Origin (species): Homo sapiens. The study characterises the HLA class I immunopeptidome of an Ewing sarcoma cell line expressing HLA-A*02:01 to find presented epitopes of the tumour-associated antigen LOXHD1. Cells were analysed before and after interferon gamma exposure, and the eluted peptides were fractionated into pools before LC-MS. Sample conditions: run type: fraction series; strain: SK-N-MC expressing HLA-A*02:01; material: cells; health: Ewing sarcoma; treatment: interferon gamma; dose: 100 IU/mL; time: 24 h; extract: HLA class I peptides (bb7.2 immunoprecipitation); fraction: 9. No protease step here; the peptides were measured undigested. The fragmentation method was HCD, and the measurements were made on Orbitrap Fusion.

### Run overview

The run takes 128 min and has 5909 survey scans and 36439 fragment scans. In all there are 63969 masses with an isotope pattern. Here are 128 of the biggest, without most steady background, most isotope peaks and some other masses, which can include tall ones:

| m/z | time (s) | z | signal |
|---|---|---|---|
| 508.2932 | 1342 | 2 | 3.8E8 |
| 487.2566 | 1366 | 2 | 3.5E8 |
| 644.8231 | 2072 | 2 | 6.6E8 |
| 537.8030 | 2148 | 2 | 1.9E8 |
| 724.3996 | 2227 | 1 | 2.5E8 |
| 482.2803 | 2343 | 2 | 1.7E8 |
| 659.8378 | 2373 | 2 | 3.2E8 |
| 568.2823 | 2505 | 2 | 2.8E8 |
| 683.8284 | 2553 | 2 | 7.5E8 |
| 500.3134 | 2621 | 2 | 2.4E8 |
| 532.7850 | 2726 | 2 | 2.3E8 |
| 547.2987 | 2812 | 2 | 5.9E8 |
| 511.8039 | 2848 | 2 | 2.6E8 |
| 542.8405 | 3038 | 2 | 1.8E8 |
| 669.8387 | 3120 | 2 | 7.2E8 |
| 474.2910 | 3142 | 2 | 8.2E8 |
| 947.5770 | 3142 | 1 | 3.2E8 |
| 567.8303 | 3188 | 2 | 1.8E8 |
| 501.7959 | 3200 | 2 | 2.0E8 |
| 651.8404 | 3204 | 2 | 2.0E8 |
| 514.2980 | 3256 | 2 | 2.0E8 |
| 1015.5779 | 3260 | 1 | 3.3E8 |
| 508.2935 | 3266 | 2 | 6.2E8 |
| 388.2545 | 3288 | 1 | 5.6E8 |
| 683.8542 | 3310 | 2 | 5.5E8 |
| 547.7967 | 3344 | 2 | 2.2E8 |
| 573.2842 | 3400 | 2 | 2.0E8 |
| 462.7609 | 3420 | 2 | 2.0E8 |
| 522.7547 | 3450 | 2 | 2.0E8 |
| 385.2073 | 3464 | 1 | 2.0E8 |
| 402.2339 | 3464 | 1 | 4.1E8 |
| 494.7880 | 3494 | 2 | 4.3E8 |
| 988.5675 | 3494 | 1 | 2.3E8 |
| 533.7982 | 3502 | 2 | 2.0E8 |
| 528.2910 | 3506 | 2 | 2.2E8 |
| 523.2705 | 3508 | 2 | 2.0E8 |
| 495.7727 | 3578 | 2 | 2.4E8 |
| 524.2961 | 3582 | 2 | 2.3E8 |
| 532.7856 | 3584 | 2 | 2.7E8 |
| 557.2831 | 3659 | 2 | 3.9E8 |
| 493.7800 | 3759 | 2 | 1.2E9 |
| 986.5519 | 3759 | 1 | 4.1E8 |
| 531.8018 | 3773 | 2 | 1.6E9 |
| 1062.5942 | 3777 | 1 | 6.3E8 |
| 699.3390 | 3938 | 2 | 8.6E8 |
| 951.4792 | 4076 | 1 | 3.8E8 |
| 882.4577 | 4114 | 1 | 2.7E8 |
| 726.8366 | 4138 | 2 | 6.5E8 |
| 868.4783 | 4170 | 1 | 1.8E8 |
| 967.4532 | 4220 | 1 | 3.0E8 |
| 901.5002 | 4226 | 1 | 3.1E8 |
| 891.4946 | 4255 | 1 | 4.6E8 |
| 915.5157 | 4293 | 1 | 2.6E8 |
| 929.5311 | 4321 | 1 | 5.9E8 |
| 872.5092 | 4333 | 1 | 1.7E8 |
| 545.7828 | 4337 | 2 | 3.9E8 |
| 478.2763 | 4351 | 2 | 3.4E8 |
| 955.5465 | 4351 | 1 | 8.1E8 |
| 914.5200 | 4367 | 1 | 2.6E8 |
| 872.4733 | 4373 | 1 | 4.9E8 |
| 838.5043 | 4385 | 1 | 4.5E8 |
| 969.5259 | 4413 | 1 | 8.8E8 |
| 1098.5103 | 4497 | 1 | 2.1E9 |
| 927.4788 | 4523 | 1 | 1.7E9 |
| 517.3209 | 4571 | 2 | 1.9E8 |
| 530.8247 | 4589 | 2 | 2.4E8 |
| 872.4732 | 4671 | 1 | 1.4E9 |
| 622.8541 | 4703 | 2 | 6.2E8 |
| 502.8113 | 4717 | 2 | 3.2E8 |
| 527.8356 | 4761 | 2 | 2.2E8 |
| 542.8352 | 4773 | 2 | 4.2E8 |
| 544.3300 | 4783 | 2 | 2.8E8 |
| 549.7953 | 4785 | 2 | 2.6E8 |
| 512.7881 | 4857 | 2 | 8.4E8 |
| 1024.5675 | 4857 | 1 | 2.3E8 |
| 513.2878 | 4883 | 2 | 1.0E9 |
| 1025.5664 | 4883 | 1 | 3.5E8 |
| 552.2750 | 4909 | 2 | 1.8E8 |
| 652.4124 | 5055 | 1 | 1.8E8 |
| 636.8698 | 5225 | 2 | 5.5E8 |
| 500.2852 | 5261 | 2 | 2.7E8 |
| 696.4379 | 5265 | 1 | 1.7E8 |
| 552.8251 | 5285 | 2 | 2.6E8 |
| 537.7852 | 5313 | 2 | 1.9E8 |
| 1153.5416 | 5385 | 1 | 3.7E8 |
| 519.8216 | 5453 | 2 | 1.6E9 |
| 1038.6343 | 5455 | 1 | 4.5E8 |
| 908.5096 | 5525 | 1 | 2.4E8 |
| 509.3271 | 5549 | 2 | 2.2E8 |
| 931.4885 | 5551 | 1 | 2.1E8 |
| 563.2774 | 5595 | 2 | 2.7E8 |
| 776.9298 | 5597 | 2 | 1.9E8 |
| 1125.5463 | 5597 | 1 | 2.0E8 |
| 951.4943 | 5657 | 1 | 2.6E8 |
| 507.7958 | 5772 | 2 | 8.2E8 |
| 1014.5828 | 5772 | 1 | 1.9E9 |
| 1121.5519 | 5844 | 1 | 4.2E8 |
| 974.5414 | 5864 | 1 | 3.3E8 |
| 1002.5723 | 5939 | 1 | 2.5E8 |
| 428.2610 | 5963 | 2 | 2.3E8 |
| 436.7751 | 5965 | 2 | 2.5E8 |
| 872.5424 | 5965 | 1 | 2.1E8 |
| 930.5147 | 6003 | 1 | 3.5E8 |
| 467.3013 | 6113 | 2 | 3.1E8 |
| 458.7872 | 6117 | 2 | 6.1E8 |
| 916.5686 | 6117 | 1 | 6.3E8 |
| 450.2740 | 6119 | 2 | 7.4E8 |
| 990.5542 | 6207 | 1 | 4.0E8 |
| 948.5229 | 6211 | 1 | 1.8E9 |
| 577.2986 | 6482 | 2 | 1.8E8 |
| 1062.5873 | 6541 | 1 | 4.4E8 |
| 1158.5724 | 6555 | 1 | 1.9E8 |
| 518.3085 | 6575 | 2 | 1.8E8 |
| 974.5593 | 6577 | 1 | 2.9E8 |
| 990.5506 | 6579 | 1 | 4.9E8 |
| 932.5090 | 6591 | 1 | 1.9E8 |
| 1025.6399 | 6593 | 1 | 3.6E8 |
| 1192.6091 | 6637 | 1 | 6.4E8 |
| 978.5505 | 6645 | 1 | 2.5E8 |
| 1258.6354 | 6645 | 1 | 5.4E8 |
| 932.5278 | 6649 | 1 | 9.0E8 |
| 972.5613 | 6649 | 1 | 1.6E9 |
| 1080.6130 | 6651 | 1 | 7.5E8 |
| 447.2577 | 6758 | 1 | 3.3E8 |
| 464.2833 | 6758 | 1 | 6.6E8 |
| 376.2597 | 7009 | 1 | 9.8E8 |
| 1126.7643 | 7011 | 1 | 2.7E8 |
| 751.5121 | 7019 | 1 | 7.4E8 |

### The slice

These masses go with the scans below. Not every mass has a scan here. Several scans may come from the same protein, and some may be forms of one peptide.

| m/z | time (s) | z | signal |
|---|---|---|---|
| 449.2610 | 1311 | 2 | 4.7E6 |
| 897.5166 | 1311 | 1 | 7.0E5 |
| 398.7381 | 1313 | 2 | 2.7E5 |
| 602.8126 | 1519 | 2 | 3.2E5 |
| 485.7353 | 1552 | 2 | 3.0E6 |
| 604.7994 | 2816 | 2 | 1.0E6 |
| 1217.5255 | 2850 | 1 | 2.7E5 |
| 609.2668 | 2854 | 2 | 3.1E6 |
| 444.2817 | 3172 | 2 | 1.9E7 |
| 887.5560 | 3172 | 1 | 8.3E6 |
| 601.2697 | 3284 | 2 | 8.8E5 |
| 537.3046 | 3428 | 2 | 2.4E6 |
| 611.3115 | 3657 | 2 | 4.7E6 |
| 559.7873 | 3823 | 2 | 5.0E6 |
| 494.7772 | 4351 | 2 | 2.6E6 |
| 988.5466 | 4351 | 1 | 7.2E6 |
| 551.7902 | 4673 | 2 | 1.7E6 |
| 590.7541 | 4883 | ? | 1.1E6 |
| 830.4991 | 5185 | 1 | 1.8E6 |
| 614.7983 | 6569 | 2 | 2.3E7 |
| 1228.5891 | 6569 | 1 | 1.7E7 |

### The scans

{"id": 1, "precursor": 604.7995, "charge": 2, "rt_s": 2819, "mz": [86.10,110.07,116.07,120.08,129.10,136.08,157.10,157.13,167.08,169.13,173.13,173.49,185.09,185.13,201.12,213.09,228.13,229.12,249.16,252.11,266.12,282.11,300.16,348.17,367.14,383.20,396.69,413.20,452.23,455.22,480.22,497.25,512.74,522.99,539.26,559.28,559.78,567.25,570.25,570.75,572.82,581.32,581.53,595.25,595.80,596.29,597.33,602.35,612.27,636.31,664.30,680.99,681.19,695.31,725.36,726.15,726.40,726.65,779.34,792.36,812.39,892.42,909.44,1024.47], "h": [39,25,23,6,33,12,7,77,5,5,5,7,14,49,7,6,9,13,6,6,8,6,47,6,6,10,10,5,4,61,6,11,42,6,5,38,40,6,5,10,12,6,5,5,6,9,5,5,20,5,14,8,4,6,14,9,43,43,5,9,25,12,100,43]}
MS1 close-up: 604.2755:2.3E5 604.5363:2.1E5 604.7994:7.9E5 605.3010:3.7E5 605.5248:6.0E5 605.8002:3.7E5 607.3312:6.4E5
Marked peaks: y_8 at 909.44, a_2 at 157.13, y_8++ at 455.22, b_2 at 185.13, b_3 at 300.16, y_9 at 1024.47, y_9++ at 512.74, immonium L/I at 86.10, y_7 at 812.39, immonium H at 110.07, y_5 at 612.27, y_6 at 725.36, int PS at 185.09, int PSLDNH at 664.30, y_2-NH3 at 229.12, y_8-NH3 at 892.42, y_4 at 497.25, y_3 at 383.20, y_2-H2O at 228.13, p-NH3++ at 596.29, int HQ at 266.12, int SL at 201.12, int PS-CO at 157.10, int DNH at 367.14, int DP at 213.09, y_4-NH3 at 480.22, int NH at 252.11, int SL-CO at 173.13, y_5-NH3 at 595.25, b_6 at 597.33, int PS-H2O at 167.08, int LDPS at 413.20
Peptide call: ALDPSLDNHQV
Probability: 0.99
Protein: Pre-mRNA-processing factor 17 (CDC40, O60508)

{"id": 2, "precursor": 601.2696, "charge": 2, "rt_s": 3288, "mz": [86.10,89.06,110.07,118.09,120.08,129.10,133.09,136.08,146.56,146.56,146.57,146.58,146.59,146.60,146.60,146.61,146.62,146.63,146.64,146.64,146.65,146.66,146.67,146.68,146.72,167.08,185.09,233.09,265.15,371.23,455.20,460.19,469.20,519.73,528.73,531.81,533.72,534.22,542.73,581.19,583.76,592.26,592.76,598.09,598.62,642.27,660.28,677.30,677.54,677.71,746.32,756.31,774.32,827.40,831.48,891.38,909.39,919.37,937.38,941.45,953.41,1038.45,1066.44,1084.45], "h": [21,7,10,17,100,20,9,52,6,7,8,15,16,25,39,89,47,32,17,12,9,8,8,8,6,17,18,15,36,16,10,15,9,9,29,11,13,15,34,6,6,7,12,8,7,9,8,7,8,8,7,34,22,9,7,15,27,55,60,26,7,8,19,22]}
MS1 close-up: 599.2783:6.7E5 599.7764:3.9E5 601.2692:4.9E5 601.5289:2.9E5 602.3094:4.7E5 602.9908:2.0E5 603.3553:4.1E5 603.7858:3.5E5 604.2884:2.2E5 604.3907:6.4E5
Marked peaks: immonium F at 120.08, b_7 at 937.38, b_7-H2O at 919.37, immonium Y at 136.08, y_2 at 265.15, b_8++ at 542.73, b_6-H2O at 756.31, a_7 at 909.39, y_7 at 941.45, b_8 at 1084.45, b_6 at 774.32, b_8-H2O at 1066.44, y_1 at 118.09, b_8-NH3++ at 534.22, a_2 at 233.09, b_7-H2O++ at 460.19, b_8-H2O++ at 533.72, y_6 at 827.40, b_7++ at 469.20, b_5-H2O at 642.27, b_5 at 660.28, p-H2O++ at 592.26, a_6 at 746.32
Peptide call: EMNERNYFV
Probability: 0.99
Protein: Procollagen-lysine,2-oxoglutarate 5-dioxygenase 2 (PLOD2, O00469)

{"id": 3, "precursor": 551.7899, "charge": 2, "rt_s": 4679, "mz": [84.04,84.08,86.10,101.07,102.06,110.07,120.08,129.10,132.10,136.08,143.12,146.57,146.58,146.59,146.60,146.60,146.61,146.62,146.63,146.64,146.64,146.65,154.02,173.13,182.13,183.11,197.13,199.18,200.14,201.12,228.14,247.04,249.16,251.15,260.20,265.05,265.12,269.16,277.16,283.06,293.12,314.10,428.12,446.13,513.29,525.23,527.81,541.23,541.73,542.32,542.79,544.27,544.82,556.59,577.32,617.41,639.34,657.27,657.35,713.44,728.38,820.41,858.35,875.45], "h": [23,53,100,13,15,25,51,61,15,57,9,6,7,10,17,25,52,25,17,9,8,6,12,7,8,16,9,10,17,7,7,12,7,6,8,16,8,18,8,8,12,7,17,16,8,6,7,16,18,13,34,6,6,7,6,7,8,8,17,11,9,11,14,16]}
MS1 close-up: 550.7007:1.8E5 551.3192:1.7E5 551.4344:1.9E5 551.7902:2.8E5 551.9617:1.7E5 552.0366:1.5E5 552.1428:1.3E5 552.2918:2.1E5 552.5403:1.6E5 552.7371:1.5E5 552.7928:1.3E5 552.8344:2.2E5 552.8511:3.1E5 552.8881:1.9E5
Marked peaks: immonium L/I at 86.10, immonium F at 120.08, p-H2O++ at 542.79, immonium H at 110.07, immonium Q-NH3 at 84.04, y_2 at 269.16, a_2 at 200.14, y_7 at 875.45, y_1 at 132.10, a_1 at 101.07, y_6 at 728.38, y_4 at 513.29, b_2 at 228.14, y_2-H2O at 251.15
Peptide call: QVFSQMIHL
Probability: 0.98
Protein: Protein fem-1 homolog B (FEM1B, Q9UK73)

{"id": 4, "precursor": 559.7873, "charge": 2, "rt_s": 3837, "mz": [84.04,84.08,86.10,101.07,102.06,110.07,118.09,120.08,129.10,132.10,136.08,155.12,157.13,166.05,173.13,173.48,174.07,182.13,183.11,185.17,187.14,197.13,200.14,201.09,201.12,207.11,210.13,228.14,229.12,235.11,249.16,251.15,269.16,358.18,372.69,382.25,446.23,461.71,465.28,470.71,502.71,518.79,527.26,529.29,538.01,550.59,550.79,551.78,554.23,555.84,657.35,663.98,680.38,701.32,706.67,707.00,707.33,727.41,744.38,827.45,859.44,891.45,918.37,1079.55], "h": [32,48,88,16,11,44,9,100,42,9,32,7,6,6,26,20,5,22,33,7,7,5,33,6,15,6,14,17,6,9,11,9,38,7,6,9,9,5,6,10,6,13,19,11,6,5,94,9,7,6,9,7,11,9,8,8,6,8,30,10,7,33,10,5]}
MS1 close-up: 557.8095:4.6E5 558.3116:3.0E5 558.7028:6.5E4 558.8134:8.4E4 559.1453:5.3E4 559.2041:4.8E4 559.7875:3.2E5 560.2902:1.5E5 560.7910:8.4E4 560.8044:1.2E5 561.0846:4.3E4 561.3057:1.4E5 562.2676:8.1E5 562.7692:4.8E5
Relative to scan 3, the neutral mass is about 15.99 Da heavier. Recurring here: scan 3's b_2, y_1 and y_2. Moved by the same mass: scan 3's y_4 to 529.29, y_6 to 744.38, y_7 to 891.45.
Marked peaks: immonium F at 120.08, p-H2O++ at 550.79, immonium L/I at 86.10, immonium H at 110.07, y_2 at 269.16, y_7 at 891.45, a_2 at 200.14, immonium Q-NH3 at 84.04, y_6 at 744.38, b_2 at 228.14, a_1 at 101.07, b_2-H2O at 210.13, y_6-CH4SO at 680.38, y_4 at 529.29, y_7-CH4SO at 827.45, y_7++ at 446.23, y_5 at 657.35, y_3 at 382.25, y_2-H2O at 251.15, int FS at 235.11, y_1 at 132.10, b_3-NH3 at 358.18, y_6++ at 372.69, y_4-CH4SO at 465.28, int FS-CO at 207.11
Peptide call: QVFSQM(ox)IHL
Probability: 0.99
Protein: Protein fem-1 homolog B (FEM1B, Q9UK73)

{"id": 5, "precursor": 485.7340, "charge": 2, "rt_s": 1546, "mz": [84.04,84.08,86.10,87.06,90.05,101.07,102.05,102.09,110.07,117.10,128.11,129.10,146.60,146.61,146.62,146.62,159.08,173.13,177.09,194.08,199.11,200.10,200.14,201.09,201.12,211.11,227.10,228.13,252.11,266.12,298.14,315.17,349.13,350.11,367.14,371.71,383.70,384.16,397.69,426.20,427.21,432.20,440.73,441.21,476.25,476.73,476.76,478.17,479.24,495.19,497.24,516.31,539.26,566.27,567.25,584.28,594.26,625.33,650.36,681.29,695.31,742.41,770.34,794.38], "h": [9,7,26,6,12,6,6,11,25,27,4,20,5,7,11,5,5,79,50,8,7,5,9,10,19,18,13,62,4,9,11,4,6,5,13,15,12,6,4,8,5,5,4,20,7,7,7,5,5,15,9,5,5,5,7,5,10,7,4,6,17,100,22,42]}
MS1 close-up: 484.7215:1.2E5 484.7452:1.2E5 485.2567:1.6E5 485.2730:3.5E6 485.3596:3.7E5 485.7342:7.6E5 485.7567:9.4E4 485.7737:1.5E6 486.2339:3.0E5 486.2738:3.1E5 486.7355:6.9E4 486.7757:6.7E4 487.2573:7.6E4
Marked peaks: a_2 at 173.13, y_2 at 177.09, b_7 at 794.38, immonium L/I at 86.10, immonium H at 110.07, y_7 at 770.34, b_8++ at 441.21, b_2 at 201.12, b_6 at 695.31, int DNHQ at 495.19, int DNH at 367.14, y_1 at 90.05, b_3-H2O at 298.14, immonium Q-NH3 at 84.04, b_5 at 567.25, p-H2O++ at 476.73, immonium Q at 101.07, immonium N at 87.06, int NHQV at 479.24, a_5 at 539.26, b_8-H2O++ at 432.20, y_2-H2O at 159.08, b_7++ at 397.69, int QVS at 315.17
Peptide call: SLDNHQVSA
Probability: 0.99
Protein: Pre-mRNA-processing factor 17 (CDC40, O60508)

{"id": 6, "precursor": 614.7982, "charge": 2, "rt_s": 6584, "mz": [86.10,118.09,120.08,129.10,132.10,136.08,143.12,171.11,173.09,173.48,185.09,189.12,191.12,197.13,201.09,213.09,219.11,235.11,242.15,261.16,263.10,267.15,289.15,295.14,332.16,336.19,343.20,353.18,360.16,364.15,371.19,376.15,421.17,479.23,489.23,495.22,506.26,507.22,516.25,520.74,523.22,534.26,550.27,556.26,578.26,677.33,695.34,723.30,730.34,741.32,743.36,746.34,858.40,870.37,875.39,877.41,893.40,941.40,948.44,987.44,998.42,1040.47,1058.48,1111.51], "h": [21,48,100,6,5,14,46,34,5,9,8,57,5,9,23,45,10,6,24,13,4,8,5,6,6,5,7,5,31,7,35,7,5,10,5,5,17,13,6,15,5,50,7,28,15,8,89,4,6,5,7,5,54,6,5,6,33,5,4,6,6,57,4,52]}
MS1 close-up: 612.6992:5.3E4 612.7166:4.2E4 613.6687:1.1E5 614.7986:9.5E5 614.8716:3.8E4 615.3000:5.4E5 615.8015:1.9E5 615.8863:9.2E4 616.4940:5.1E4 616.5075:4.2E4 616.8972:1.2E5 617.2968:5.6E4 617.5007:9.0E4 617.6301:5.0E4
Marked peaks: immonium F at 120.08, y_6 at 695.34, y_2 at 189.12, b_9 at 1040.47, y_7 at 858.40, b_10 at 1111.51, b_5 at 534.26, y_1 at 118.09, a_2 at 143.12, int PD at 213.09, b_4 at 371.19, b_2 at 171.11, b_8 at 893.40, int PDF at 360.16, b_3 at 242.15, int AE at 201.09, immonium L/I at 86.10, a_5 at 506.26, int PDFFA at 578.26, immonium Y at 136.08, int PDFF at 507.22, int FA at 219.11, int FF-CO at 267.15, y_6-H2O at 677.33, int PD-CO at 185.09, int YPD at 376.15, a_4 at 343.20, int AEY at 364.15, y_8 at 987.44, int DF-CO at 235.11, int FF at 295.14, b_5-H2O at 516.25, y_3 at 336.19, b_7 at 746.34, b_4-H2O at 353.18, int FA-CO at 191.12, int YPDF at 523.22, int AE-CO at 173.09, b_8-H2O at 875.39, y_9 at 1058.48, int DF at 263.10
Peptide call: GLAEYPDFFAV
Probability: 0.99
Protein: Cationic amino acid transporter 2 (SLC7A2, P52569)

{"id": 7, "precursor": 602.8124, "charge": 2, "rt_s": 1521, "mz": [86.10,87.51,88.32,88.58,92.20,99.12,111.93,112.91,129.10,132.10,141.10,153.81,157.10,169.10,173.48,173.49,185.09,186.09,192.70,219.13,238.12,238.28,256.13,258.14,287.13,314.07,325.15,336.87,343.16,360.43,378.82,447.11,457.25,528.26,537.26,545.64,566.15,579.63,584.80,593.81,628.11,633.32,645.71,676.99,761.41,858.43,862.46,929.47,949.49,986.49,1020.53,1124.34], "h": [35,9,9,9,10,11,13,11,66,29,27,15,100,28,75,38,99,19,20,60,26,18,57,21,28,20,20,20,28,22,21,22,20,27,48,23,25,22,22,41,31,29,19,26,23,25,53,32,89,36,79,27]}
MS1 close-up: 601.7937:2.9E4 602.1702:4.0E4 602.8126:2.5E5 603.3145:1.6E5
Marked peaks: a_2 at 157.10, b_2 at 185.09, y_10 at 949.49, y_11 at 1020.53, y_2 at 219.13, b_3 at 256.13, y_9 at 862.46, b_12++ at 537.26, p-H2O++ at 593.81, b_11 at 986.49, immonium L/I at 86.10, b_10 at 929.47, y_1 at 132.10, y_7 at 633.32, b_4 at 343.16, int TGQ at 287.13, int PA at 169.10, int PA-CO at 141.10, b_12-H2O++ at 528.26, b_3-H2O at 238.12, b_9 at 858.43, y_8 at 761.41, y_3-H2O at 258.14, b_4-H2O at 325.15, int GQ at 186.09
Peptide call: SPASTKTGQAGSL
Probability: 0.99
Protein: MYND-type zinc finger-containing chromatin reader ZMYND8 (ZMYND8, Q9ULU4)

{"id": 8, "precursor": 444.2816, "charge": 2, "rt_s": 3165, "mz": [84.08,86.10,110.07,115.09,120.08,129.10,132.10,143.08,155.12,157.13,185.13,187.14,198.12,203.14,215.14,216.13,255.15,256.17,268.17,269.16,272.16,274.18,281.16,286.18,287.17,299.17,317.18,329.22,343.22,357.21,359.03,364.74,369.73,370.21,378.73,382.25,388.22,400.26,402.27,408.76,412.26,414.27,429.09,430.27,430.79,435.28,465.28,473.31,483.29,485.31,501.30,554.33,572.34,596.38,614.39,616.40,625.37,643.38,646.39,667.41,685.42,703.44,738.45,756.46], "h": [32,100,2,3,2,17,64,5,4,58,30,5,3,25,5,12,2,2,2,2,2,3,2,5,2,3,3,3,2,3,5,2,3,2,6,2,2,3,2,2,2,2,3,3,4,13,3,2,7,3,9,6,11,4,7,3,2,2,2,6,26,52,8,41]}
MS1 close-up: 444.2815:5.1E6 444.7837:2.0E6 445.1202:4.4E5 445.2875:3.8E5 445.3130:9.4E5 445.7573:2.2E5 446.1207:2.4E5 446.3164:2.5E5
Marked peaks: immonium L/I at 86.10, y_1 at 132.10, a_2 at 157.13, y_7 at 703.44, b_8 at 756.46, immonium K-NH3 at 84.08, b_2 at 185.13, b_7 at 685.42, y_2 at 203.14, p-H2O++ at 435.28, int SK at 216.13, b_5 at 501.30, b_8-H2O at 738.45, b_6 at 614.39, b_5-H2O at 483.29, b_8++ at 378.73, b_7-H2O at 667.41, int TI at 215.14, int TI-CO at 187.14, int TIA at 286.18, int AA at 143.08, b_6-H2O at 596.38, int AA-CO at 115.09, y_3 at 274.18, int SKT at 317.18, int SKT-H2O at 299.17, int SK-H2O at 198.12, int TIAA at 357.21, int LSK at 329.22, b_8-H2O++ at 369.73, int LSKT at 430.27, b_4 at 400.26, y_6 at 616.40, a_5 at 473.31, y_8++ at 408.76, b_3 at 272.16, int KTIA at 414.27, b_7++ at 343.22, int TIA-H2O at 268.17, b_4-H2O at 382.25, y_3-H2O at 256.17
Peptide call: ALSKTIAAL
Probability: 0.99
Protein: Exocyst complex component 6B (EXOC6B, Q9Y2D4)

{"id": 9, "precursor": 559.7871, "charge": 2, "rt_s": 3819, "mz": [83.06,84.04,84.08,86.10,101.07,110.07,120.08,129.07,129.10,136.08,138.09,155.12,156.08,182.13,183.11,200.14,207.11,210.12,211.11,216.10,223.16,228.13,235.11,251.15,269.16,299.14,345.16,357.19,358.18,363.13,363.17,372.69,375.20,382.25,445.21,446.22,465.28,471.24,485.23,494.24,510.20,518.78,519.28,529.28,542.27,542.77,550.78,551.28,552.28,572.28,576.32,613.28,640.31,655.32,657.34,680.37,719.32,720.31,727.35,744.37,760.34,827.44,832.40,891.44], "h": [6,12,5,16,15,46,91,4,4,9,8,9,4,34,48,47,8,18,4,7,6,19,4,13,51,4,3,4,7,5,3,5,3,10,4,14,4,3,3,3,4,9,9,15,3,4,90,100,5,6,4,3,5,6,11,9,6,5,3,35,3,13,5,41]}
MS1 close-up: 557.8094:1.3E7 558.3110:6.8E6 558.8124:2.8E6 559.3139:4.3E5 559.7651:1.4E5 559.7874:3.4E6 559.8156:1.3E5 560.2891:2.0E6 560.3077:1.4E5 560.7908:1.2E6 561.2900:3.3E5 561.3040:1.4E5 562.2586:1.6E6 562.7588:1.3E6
Same precursor as scan 4 and at about the same time. The peaks in common include that scan's y_2, y_3, y_4, y_5, y_6, y_6++, y_7 and y_7++.
Marked peaks: p-H2O++ 13C at 551.28, immonium F at 120.08, p-H2O++ at 550.78, y_2 at 269.16, a_2 at 200.14, immonium H at 110.07, y_7 at 891.44, y_6 at 744.37, b_2 at 228.13, b_2-H2O at 210.12, immonium L/I at 86.10, a_1 at 101.07, y_4 at 529.28, y_7++ at 446.22, y_7-CH4SO at 827.44, y_2-H2O at 251.15, immonium Q-NH3 at 84.04, y_5 at 657.34, y_3 at 382.25, y_6-CH4SO at 680.37, int FS-CO at 207.11, int SQ at 216.10, b_3-NH3 at 358.18, b_6-H2O at 719.32, b_5-H2O at 572.28, y_5-NH3 at 640.31, y_6++ at 372.69, b_7-H2O at 832.40, int SQM(ox) at 363.13, b_2-NH3 at 211.11, b_4-NH3 at 445.21, int FS at 235.11, int FSQM(ox) at 510.20, y_4-CH4SO at 465.28, b_3-H2O at 357.19, int FSQ at 363.17, b_8-H2O++ at 485.23, b_3 at 375.20, int FSQ-H2O at 345.16, y_6-NH3 at 727.35, b_8++ at 494.24
Peptide call: QVFSQM(ox)IHL
Probability: 0.99
Protein: Protein fem-1 homolog B (FEM1B, Q9UK73)

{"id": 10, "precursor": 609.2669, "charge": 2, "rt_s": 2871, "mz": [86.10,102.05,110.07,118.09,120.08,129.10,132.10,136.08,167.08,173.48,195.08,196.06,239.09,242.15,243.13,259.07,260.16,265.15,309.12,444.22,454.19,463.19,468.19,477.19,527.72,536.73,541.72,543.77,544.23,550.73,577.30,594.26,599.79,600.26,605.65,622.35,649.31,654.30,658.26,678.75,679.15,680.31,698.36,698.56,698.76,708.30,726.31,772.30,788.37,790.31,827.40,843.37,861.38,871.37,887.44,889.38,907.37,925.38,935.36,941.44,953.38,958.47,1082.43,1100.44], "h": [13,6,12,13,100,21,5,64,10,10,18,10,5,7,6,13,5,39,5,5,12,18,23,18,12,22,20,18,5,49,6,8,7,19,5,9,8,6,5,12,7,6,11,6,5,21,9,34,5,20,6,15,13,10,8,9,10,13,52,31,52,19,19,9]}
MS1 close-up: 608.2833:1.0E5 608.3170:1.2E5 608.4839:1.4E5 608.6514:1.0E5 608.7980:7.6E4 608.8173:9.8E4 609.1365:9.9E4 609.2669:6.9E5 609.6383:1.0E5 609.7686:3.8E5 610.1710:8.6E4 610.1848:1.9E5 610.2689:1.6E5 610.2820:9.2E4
Relative to scan 2, the neutral mass is about 15.99 Da heavier. Recurring here: scan 2's y_1, y_2, y_6 and y_7. Shifted by that mass, divided by the ion's charge: scan 2's b_6 to 790.31, b_7 to 953.38, b_7++ to 477.19, b_8 to 1100.44, b_8++ to 550.73.
Marked peaks: immonium F at 120.08, immonium Y at 136.08, b_7-H2O at 935.36, b_7 at 953.38, b_8++ at 550.73, y_2 at 265.15, b_6-H2O at 772.30, y_7 at 941.44, b_7-H2O++ at 468.19, b_8-H2O++ at 541.72, b_6 at 790.31, p-H2O++ at 600.26, b_8-H2O at 1082.43, b_7++ at 477.19, b_2-H2O at 259.07, a_7 at 925.38, y_1 at 118.09, y_5 at 698.36, b_8 at 1100.44, b_6-CH4SO at 726.31, b_7-CH4SO at 889.38, y_6 at 827.40, a_1 at 102.05, b_5-H2O at 658.26
Peptide call: EM(ox)NERNYFV
Probability: 0.99
Protein: Procollagen-lysine,2-oxoglutarate 5-dioxygenase 2 (PLOD2, O00469)

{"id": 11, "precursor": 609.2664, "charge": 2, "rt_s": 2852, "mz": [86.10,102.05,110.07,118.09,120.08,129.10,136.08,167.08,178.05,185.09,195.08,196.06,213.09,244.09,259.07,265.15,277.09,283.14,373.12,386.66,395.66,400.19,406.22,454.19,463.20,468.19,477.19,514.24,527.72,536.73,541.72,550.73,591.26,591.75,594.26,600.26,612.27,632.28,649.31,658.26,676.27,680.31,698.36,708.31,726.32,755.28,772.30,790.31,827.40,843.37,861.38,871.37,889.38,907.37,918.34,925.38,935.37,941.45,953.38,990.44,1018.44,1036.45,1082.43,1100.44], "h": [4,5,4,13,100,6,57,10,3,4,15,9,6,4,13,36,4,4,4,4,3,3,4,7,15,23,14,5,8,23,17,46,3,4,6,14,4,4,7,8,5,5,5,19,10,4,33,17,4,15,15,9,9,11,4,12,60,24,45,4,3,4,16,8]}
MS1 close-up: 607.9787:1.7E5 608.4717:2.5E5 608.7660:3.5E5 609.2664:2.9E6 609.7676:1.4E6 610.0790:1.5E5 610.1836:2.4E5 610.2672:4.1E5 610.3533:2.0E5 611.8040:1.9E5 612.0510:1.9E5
Same precursor as scan 10 and at about the same time. Shared peaks include scan 10's b_7++, b_8, b_8++, y_1, y_2, y_5, y_6 and y_7.
Marked peaks: immonium F at 120.08, b_7-H2O at 935.37, immonium Y at 136.08, b_8++ at 550.73, b_7 at 953.38, y_2 at 265.15, b_6-H2O at 772.30, y_7 at 941.45, b_7-H2O++ at 468.19, b_8-H2O++ at 541.72, b_6 at 790.31, b_8-H2O at 1082.43, b_7++ at 477.19, p-H2O++ at 600.26, y_1 at 118.09, b_2-H2O at 259.07, a_7 at 925.38, b_6-CH4SO at 726.32, b_7-CH4SO at 889.38, b_5-H2O at 658.26, b_8 at 1100.44, b_2-CH4SO at 213.09, a_1 at 102.05, int NERN at 514.24, b_5 at 676.27, y_5 at 698.36, int NE at 244.09, b_3-H2O at 373.12, b_5-CH4SO at 612.27, y_6 at 827.40, b_2 at 277.09, b_6-H2O++ at 386.66, b_8-CH4SO at 1036.45, b_6++ at 395.66, int NER at 400.19
Peptide call: EM(ox)NERNYFV
Probability: 0.99
Protein: Procollagen-lysine,2-oxoglutarate 5-dioxygenase 2 (PLOD2, O00469)

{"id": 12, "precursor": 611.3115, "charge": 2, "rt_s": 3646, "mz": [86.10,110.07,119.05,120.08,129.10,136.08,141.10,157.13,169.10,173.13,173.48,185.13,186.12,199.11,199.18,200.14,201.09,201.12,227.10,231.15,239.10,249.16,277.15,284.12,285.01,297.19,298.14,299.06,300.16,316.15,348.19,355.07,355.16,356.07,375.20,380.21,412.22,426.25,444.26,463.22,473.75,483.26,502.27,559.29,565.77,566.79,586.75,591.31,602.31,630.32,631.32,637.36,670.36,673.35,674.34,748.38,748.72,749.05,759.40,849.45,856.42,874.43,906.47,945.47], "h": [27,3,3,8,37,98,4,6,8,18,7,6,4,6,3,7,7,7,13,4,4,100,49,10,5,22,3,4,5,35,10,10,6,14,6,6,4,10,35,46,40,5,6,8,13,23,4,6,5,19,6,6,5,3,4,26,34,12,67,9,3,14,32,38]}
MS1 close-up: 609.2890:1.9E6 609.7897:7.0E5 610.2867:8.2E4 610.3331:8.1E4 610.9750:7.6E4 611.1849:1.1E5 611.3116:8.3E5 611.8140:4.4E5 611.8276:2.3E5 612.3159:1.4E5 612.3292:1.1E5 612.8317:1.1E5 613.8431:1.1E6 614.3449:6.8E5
Marked peaks: a_2 at 249.16, immonium Y at 136.08, b_7 at 759.40, b_2 at 277.15, b_4 at 463.22, y_9 at 945.47, y_3 at 316.15, int PAKF at 444.26, b_8 at 906.47, immonium L/I at 86.10, b_10++ at 566.79, int PAK at 297.19, y_8 at 874.43, int PE at 227.10, b_3 at 348.19, int ADP at 284.12, int PA at 169.10, immonium F at 120.08, y_2-H2O at 201.09, int AK at 200.14, int PE-CO at 199.11, b_7++ at 380.21, int LA at 185.13, y_5 at 591.31, int ADPA at 355.16, b_9++ at 502.27, int LA-CO at 157.13, int PAKFPE at 670.36, p-H2O++ at 602.31, int LAD at 300.16, int PA-CO at 141.10, int DPAK at 412.22, y_3-H2O at 298.14, y_8-H2O at 856.42
Peptide call: YLADPAKFPEA
Probability: 0.99
Protein: Large ribosomal subunit protein uL15m (MRPL15, Q9P015)

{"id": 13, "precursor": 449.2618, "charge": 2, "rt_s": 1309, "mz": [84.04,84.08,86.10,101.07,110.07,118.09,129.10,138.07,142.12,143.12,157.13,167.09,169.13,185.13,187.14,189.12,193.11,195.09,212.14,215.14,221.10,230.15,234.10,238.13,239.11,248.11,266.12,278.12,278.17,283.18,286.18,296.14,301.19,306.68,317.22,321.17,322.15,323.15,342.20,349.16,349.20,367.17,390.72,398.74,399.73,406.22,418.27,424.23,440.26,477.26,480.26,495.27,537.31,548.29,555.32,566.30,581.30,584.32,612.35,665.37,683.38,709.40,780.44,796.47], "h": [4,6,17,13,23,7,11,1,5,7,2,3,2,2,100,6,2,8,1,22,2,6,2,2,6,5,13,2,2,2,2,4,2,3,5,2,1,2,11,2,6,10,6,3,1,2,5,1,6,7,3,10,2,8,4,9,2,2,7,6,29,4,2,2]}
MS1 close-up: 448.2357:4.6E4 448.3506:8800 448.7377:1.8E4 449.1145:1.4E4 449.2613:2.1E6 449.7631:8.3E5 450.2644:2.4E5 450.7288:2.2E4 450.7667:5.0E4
Marked peaks: a_2 at 187.14, y_7 at 683.38, immonium H at 110.07, b_2 at 215.14, immonium L/I at 86.10, int AGH at 266.12, y_7++ at 342.20, int AGHT at 367.17, int GH at 195.09, y_1 at 118.09, y_6 at 612.35, b_8++ at 390.72, y_2 at 189.12, int HT at 239.11, p-H2O++ at 440.26, int TK at 230.15, y_7-H2O at 665.37, immonium K-NH3 at 84.08, y_4 at 418.27, y_3 at 317.22, int GHT at 296.14, y_5 at 555.32, b_7 at 709.40, y_8++ at 398.74, b_5 at 480.26, int GH-CO at 167.09, y_6++ at 306.68, b_8 at 780.44, y_5-H2O at 537.31, b_3 at 286.18, int TKA at 301.19, int TKA-H2O at 283.18, b_6 at 581.30, y_8 at 796.47, int GHT-H2O at 278.12, int LA-CO at 157.13, y_5++ at 278.17, int LA at 185.13, int HT-H2O at 221.10, int GHTK at 424.23, int TK-H2O at 212.14
Peptide call: TLAGHTKAV
Probability: 0.99
Protein: WD repeat-containing protein 5 (WDR5, P61964)

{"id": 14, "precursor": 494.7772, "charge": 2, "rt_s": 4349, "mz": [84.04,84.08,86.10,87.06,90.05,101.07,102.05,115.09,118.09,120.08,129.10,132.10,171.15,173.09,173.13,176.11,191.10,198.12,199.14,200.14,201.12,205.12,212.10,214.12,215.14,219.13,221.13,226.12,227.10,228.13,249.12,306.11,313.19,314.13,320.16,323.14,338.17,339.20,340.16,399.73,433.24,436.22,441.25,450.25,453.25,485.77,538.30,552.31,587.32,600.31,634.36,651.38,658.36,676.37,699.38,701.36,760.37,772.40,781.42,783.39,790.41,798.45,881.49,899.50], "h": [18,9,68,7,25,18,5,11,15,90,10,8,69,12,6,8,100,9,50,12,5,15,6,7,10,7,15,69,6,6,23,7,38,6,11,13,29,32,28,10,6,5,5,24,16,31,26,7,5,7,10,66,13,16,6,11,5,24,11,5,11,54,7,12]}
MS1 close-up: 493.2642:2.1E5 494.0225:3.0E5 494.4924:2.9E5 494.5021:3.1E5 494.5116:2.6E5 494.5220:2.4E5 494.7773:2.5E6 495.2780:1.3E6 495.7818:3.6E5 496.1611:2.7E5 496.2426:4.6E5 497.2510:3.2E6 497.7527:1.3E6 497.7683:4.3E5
Marked peaks: y_2 at 191.10, immonium F at 120.08, a_2 at 171.15, int PQ at 226.12, immonium L/I at 86.10, b_6 at 651.38, b_7 at 798.45, b_2 at 199.14, b_3 at 313.19, int PQI at 339.20, p-H2O++ at 485.77, y_3 at 338.17, int NPQ at 340.16, b_5 at 538.30, y_1 at 90.05, y_7-H2O at 772.40, int FT at 249.12, immonium Q-NH3 at 84.04, immonium Q at 101.07, y_6 at 676.37, int NPQI at 453.25, int FT-CO at 221.13, y_6-H2O at 658.36, b_8 at 899.50, y_2-H2O at 173.09, b_7-NH3 at 781.42, y_7 at 790.41, y_3-H2O at 320.16, b_6-NH3 at 634.36, int PQ-CO at 198.12, immonium N at 87.06, b_8-H2O at 881.49, int VN at 214.12, y_4-H2O at 433.24, int NP at 212.10, int PQIFT at 587.32
Peptide call: VVNPQIFTA
Probability: 0.99
Protein: BTB/POZ domain-containing protein KCTD20 (KCTD20, Q7Z5Y7)

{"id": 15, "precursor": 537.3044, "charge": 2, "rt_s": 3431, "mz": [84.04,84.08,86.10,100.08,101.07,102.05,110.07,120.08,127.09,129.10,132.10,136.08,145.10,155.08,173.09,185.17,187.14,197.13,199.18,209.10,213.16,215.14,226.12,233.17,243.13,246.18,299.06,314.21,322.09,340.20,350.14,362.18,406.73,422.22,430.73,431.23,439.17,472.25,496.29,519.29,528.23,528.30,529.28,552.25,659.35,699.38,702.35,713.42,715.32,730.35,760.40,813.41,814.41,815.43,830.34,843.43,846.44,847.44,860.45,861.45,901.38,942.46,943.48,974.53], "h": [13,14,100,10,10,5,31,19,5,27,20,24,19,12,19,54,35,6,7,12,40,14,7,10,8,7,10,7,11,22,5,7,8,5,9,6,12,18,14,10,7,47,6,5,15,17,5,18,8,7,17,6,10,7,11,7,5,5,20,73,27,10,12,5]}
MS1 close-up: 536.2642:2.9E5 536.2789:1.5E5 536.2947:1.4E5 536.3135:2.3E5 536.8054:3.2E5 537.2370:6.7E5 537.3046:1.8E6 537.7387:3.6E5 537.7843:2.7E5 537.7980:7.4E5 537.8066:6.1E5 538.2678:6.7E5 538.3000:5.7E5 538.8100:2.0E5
Marked peaks: immonium L/I at 86.10, y_8 at 861.45, a_2 at 185.17, p-H2O++ at 528.30, b_2 at 213.16, int LT-CO at 187.14, immonium H at 110.07, immonium Y at 136.08, y_3 at 340.20, y_1 at 132.10, y_7 at 760.40, y_6 at 659.35, y_5 at 496.29, int LT at 215.14, int HA at 209.10, y_8-H2O at 843.43, b_3 at 314.21, y_8++ at 431.23, int LT-H2O at 197.13, y_9 at 974.53, y_8-H2O++ at 422.22
Peptide call: VLTTYGVHAI
Probability: 0.99
Protein: Cationic amino acid transporter 2 (SLC7A2, P52569)

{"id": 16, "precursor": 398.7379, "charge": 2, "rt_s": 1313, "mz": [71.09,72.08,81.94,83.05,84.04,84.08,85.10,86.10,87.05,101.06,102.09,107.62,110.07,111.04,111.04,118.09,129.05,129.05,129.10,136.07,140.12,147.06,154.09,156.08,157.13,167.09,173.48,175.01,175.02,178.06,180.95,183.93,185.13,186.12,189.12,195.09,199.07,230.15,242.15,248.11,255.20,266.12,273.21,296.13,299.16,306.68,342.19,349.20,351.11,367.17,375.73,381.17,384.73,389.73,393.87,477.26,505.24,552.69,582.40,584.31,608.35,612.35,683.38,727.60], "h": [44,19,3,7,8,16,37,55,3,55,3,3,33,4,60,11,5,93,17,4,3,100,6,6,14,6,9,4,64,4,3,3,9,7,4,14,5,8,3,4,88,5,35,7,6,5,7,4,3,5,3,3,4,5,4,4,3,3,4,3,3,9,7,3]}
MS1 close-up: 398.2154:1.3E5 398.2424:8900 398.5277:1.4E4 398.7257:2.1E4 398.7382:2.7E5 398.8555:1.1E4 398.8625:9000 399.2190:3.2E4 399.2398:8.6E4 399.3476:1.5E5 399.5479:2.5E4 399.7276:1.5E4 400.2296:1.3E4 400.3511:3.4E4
Marked peaks: no ion series assigned
Peptide call: no reliable match

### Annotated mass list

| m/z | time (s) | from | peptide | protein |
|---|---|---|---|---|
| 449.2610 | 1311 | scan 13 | TLAGHTKAV | WDR5 |
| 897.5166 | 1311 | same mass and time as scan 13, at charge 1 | TLAGHTKAV | WDR5 |
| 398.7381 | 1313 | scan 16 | no label | - |
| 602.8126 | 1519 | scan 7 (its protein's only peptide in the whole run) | SPASTKTGQAGSL | ZMYND8 (rests on one peptide) |
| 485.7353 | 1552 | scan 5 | SLDNHQVSA | CDC40 |
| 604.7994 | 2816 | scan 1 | ALDPSLDNHQV | CDC40 |
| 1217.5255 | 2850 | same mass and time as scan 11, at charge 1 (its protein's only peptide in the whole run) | EM(ox)NERNYFV | PLOD2 (rests on one peptide) |
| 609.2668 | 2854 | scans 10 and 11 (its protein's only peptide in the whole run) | EM(ox)NERNYFV | PLOD2 (rests on one peptide) |
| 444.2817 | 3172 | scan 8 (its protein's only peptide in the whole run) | ALSKTIAAL | EXOC6B (rests on one peptide) |
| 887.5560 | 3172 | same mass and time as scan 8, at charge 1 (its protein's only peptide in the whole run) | ALSKTIAAL | EXOC6B (rests on one peptide) |
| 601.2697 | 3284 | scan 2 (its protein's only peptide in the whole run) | EMNERNYFV | PLOD2 (rests on one peptide) |
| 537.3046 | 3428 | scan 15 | VLTTYGVHAI | SLC7A2 |
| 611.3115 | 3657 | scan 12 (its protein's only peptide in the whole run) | YLADPAKFPEA | MRPL15 (rests on one peptide) |
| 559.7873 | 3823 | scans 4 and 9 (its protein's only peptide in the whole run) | QVFSQM(ox)IHL | FEM1B (rests on one peptide) |
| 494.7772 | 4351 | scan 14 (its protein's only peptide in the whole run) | VVNPQIFTA | KCTD20 (rests on one peptide) |
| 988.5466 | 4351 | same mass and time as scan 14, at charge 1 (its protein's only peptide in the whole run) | VVNPQIFTA | KCTD20 (rests on one peptide) |
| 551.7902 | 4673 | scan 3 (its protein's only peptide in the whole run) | QVFSQMIHL | FEM1B (rests on one peptide) |
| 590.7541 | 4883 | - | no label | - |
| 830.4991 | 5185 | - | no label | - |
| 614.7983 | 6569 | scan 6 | GLAEYPDFFAV | SLC7A2 |
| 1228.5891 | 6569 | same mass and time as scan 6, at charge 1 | GLAEYPDFFAV | SLC7A2 |

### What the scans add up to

- Scans 1 and 5: 2 peptides of Pre-mRNA-processing factor 17 (CDC40, O60508). These scans cover residues 138-150 of its 579 residues.
- Scans 6 and 15: 2 peptides of Cationic amino acid transporter 2 (SLC7A2, P52569). These scans cover residues 160-170 and 510-519 of its 658 residues.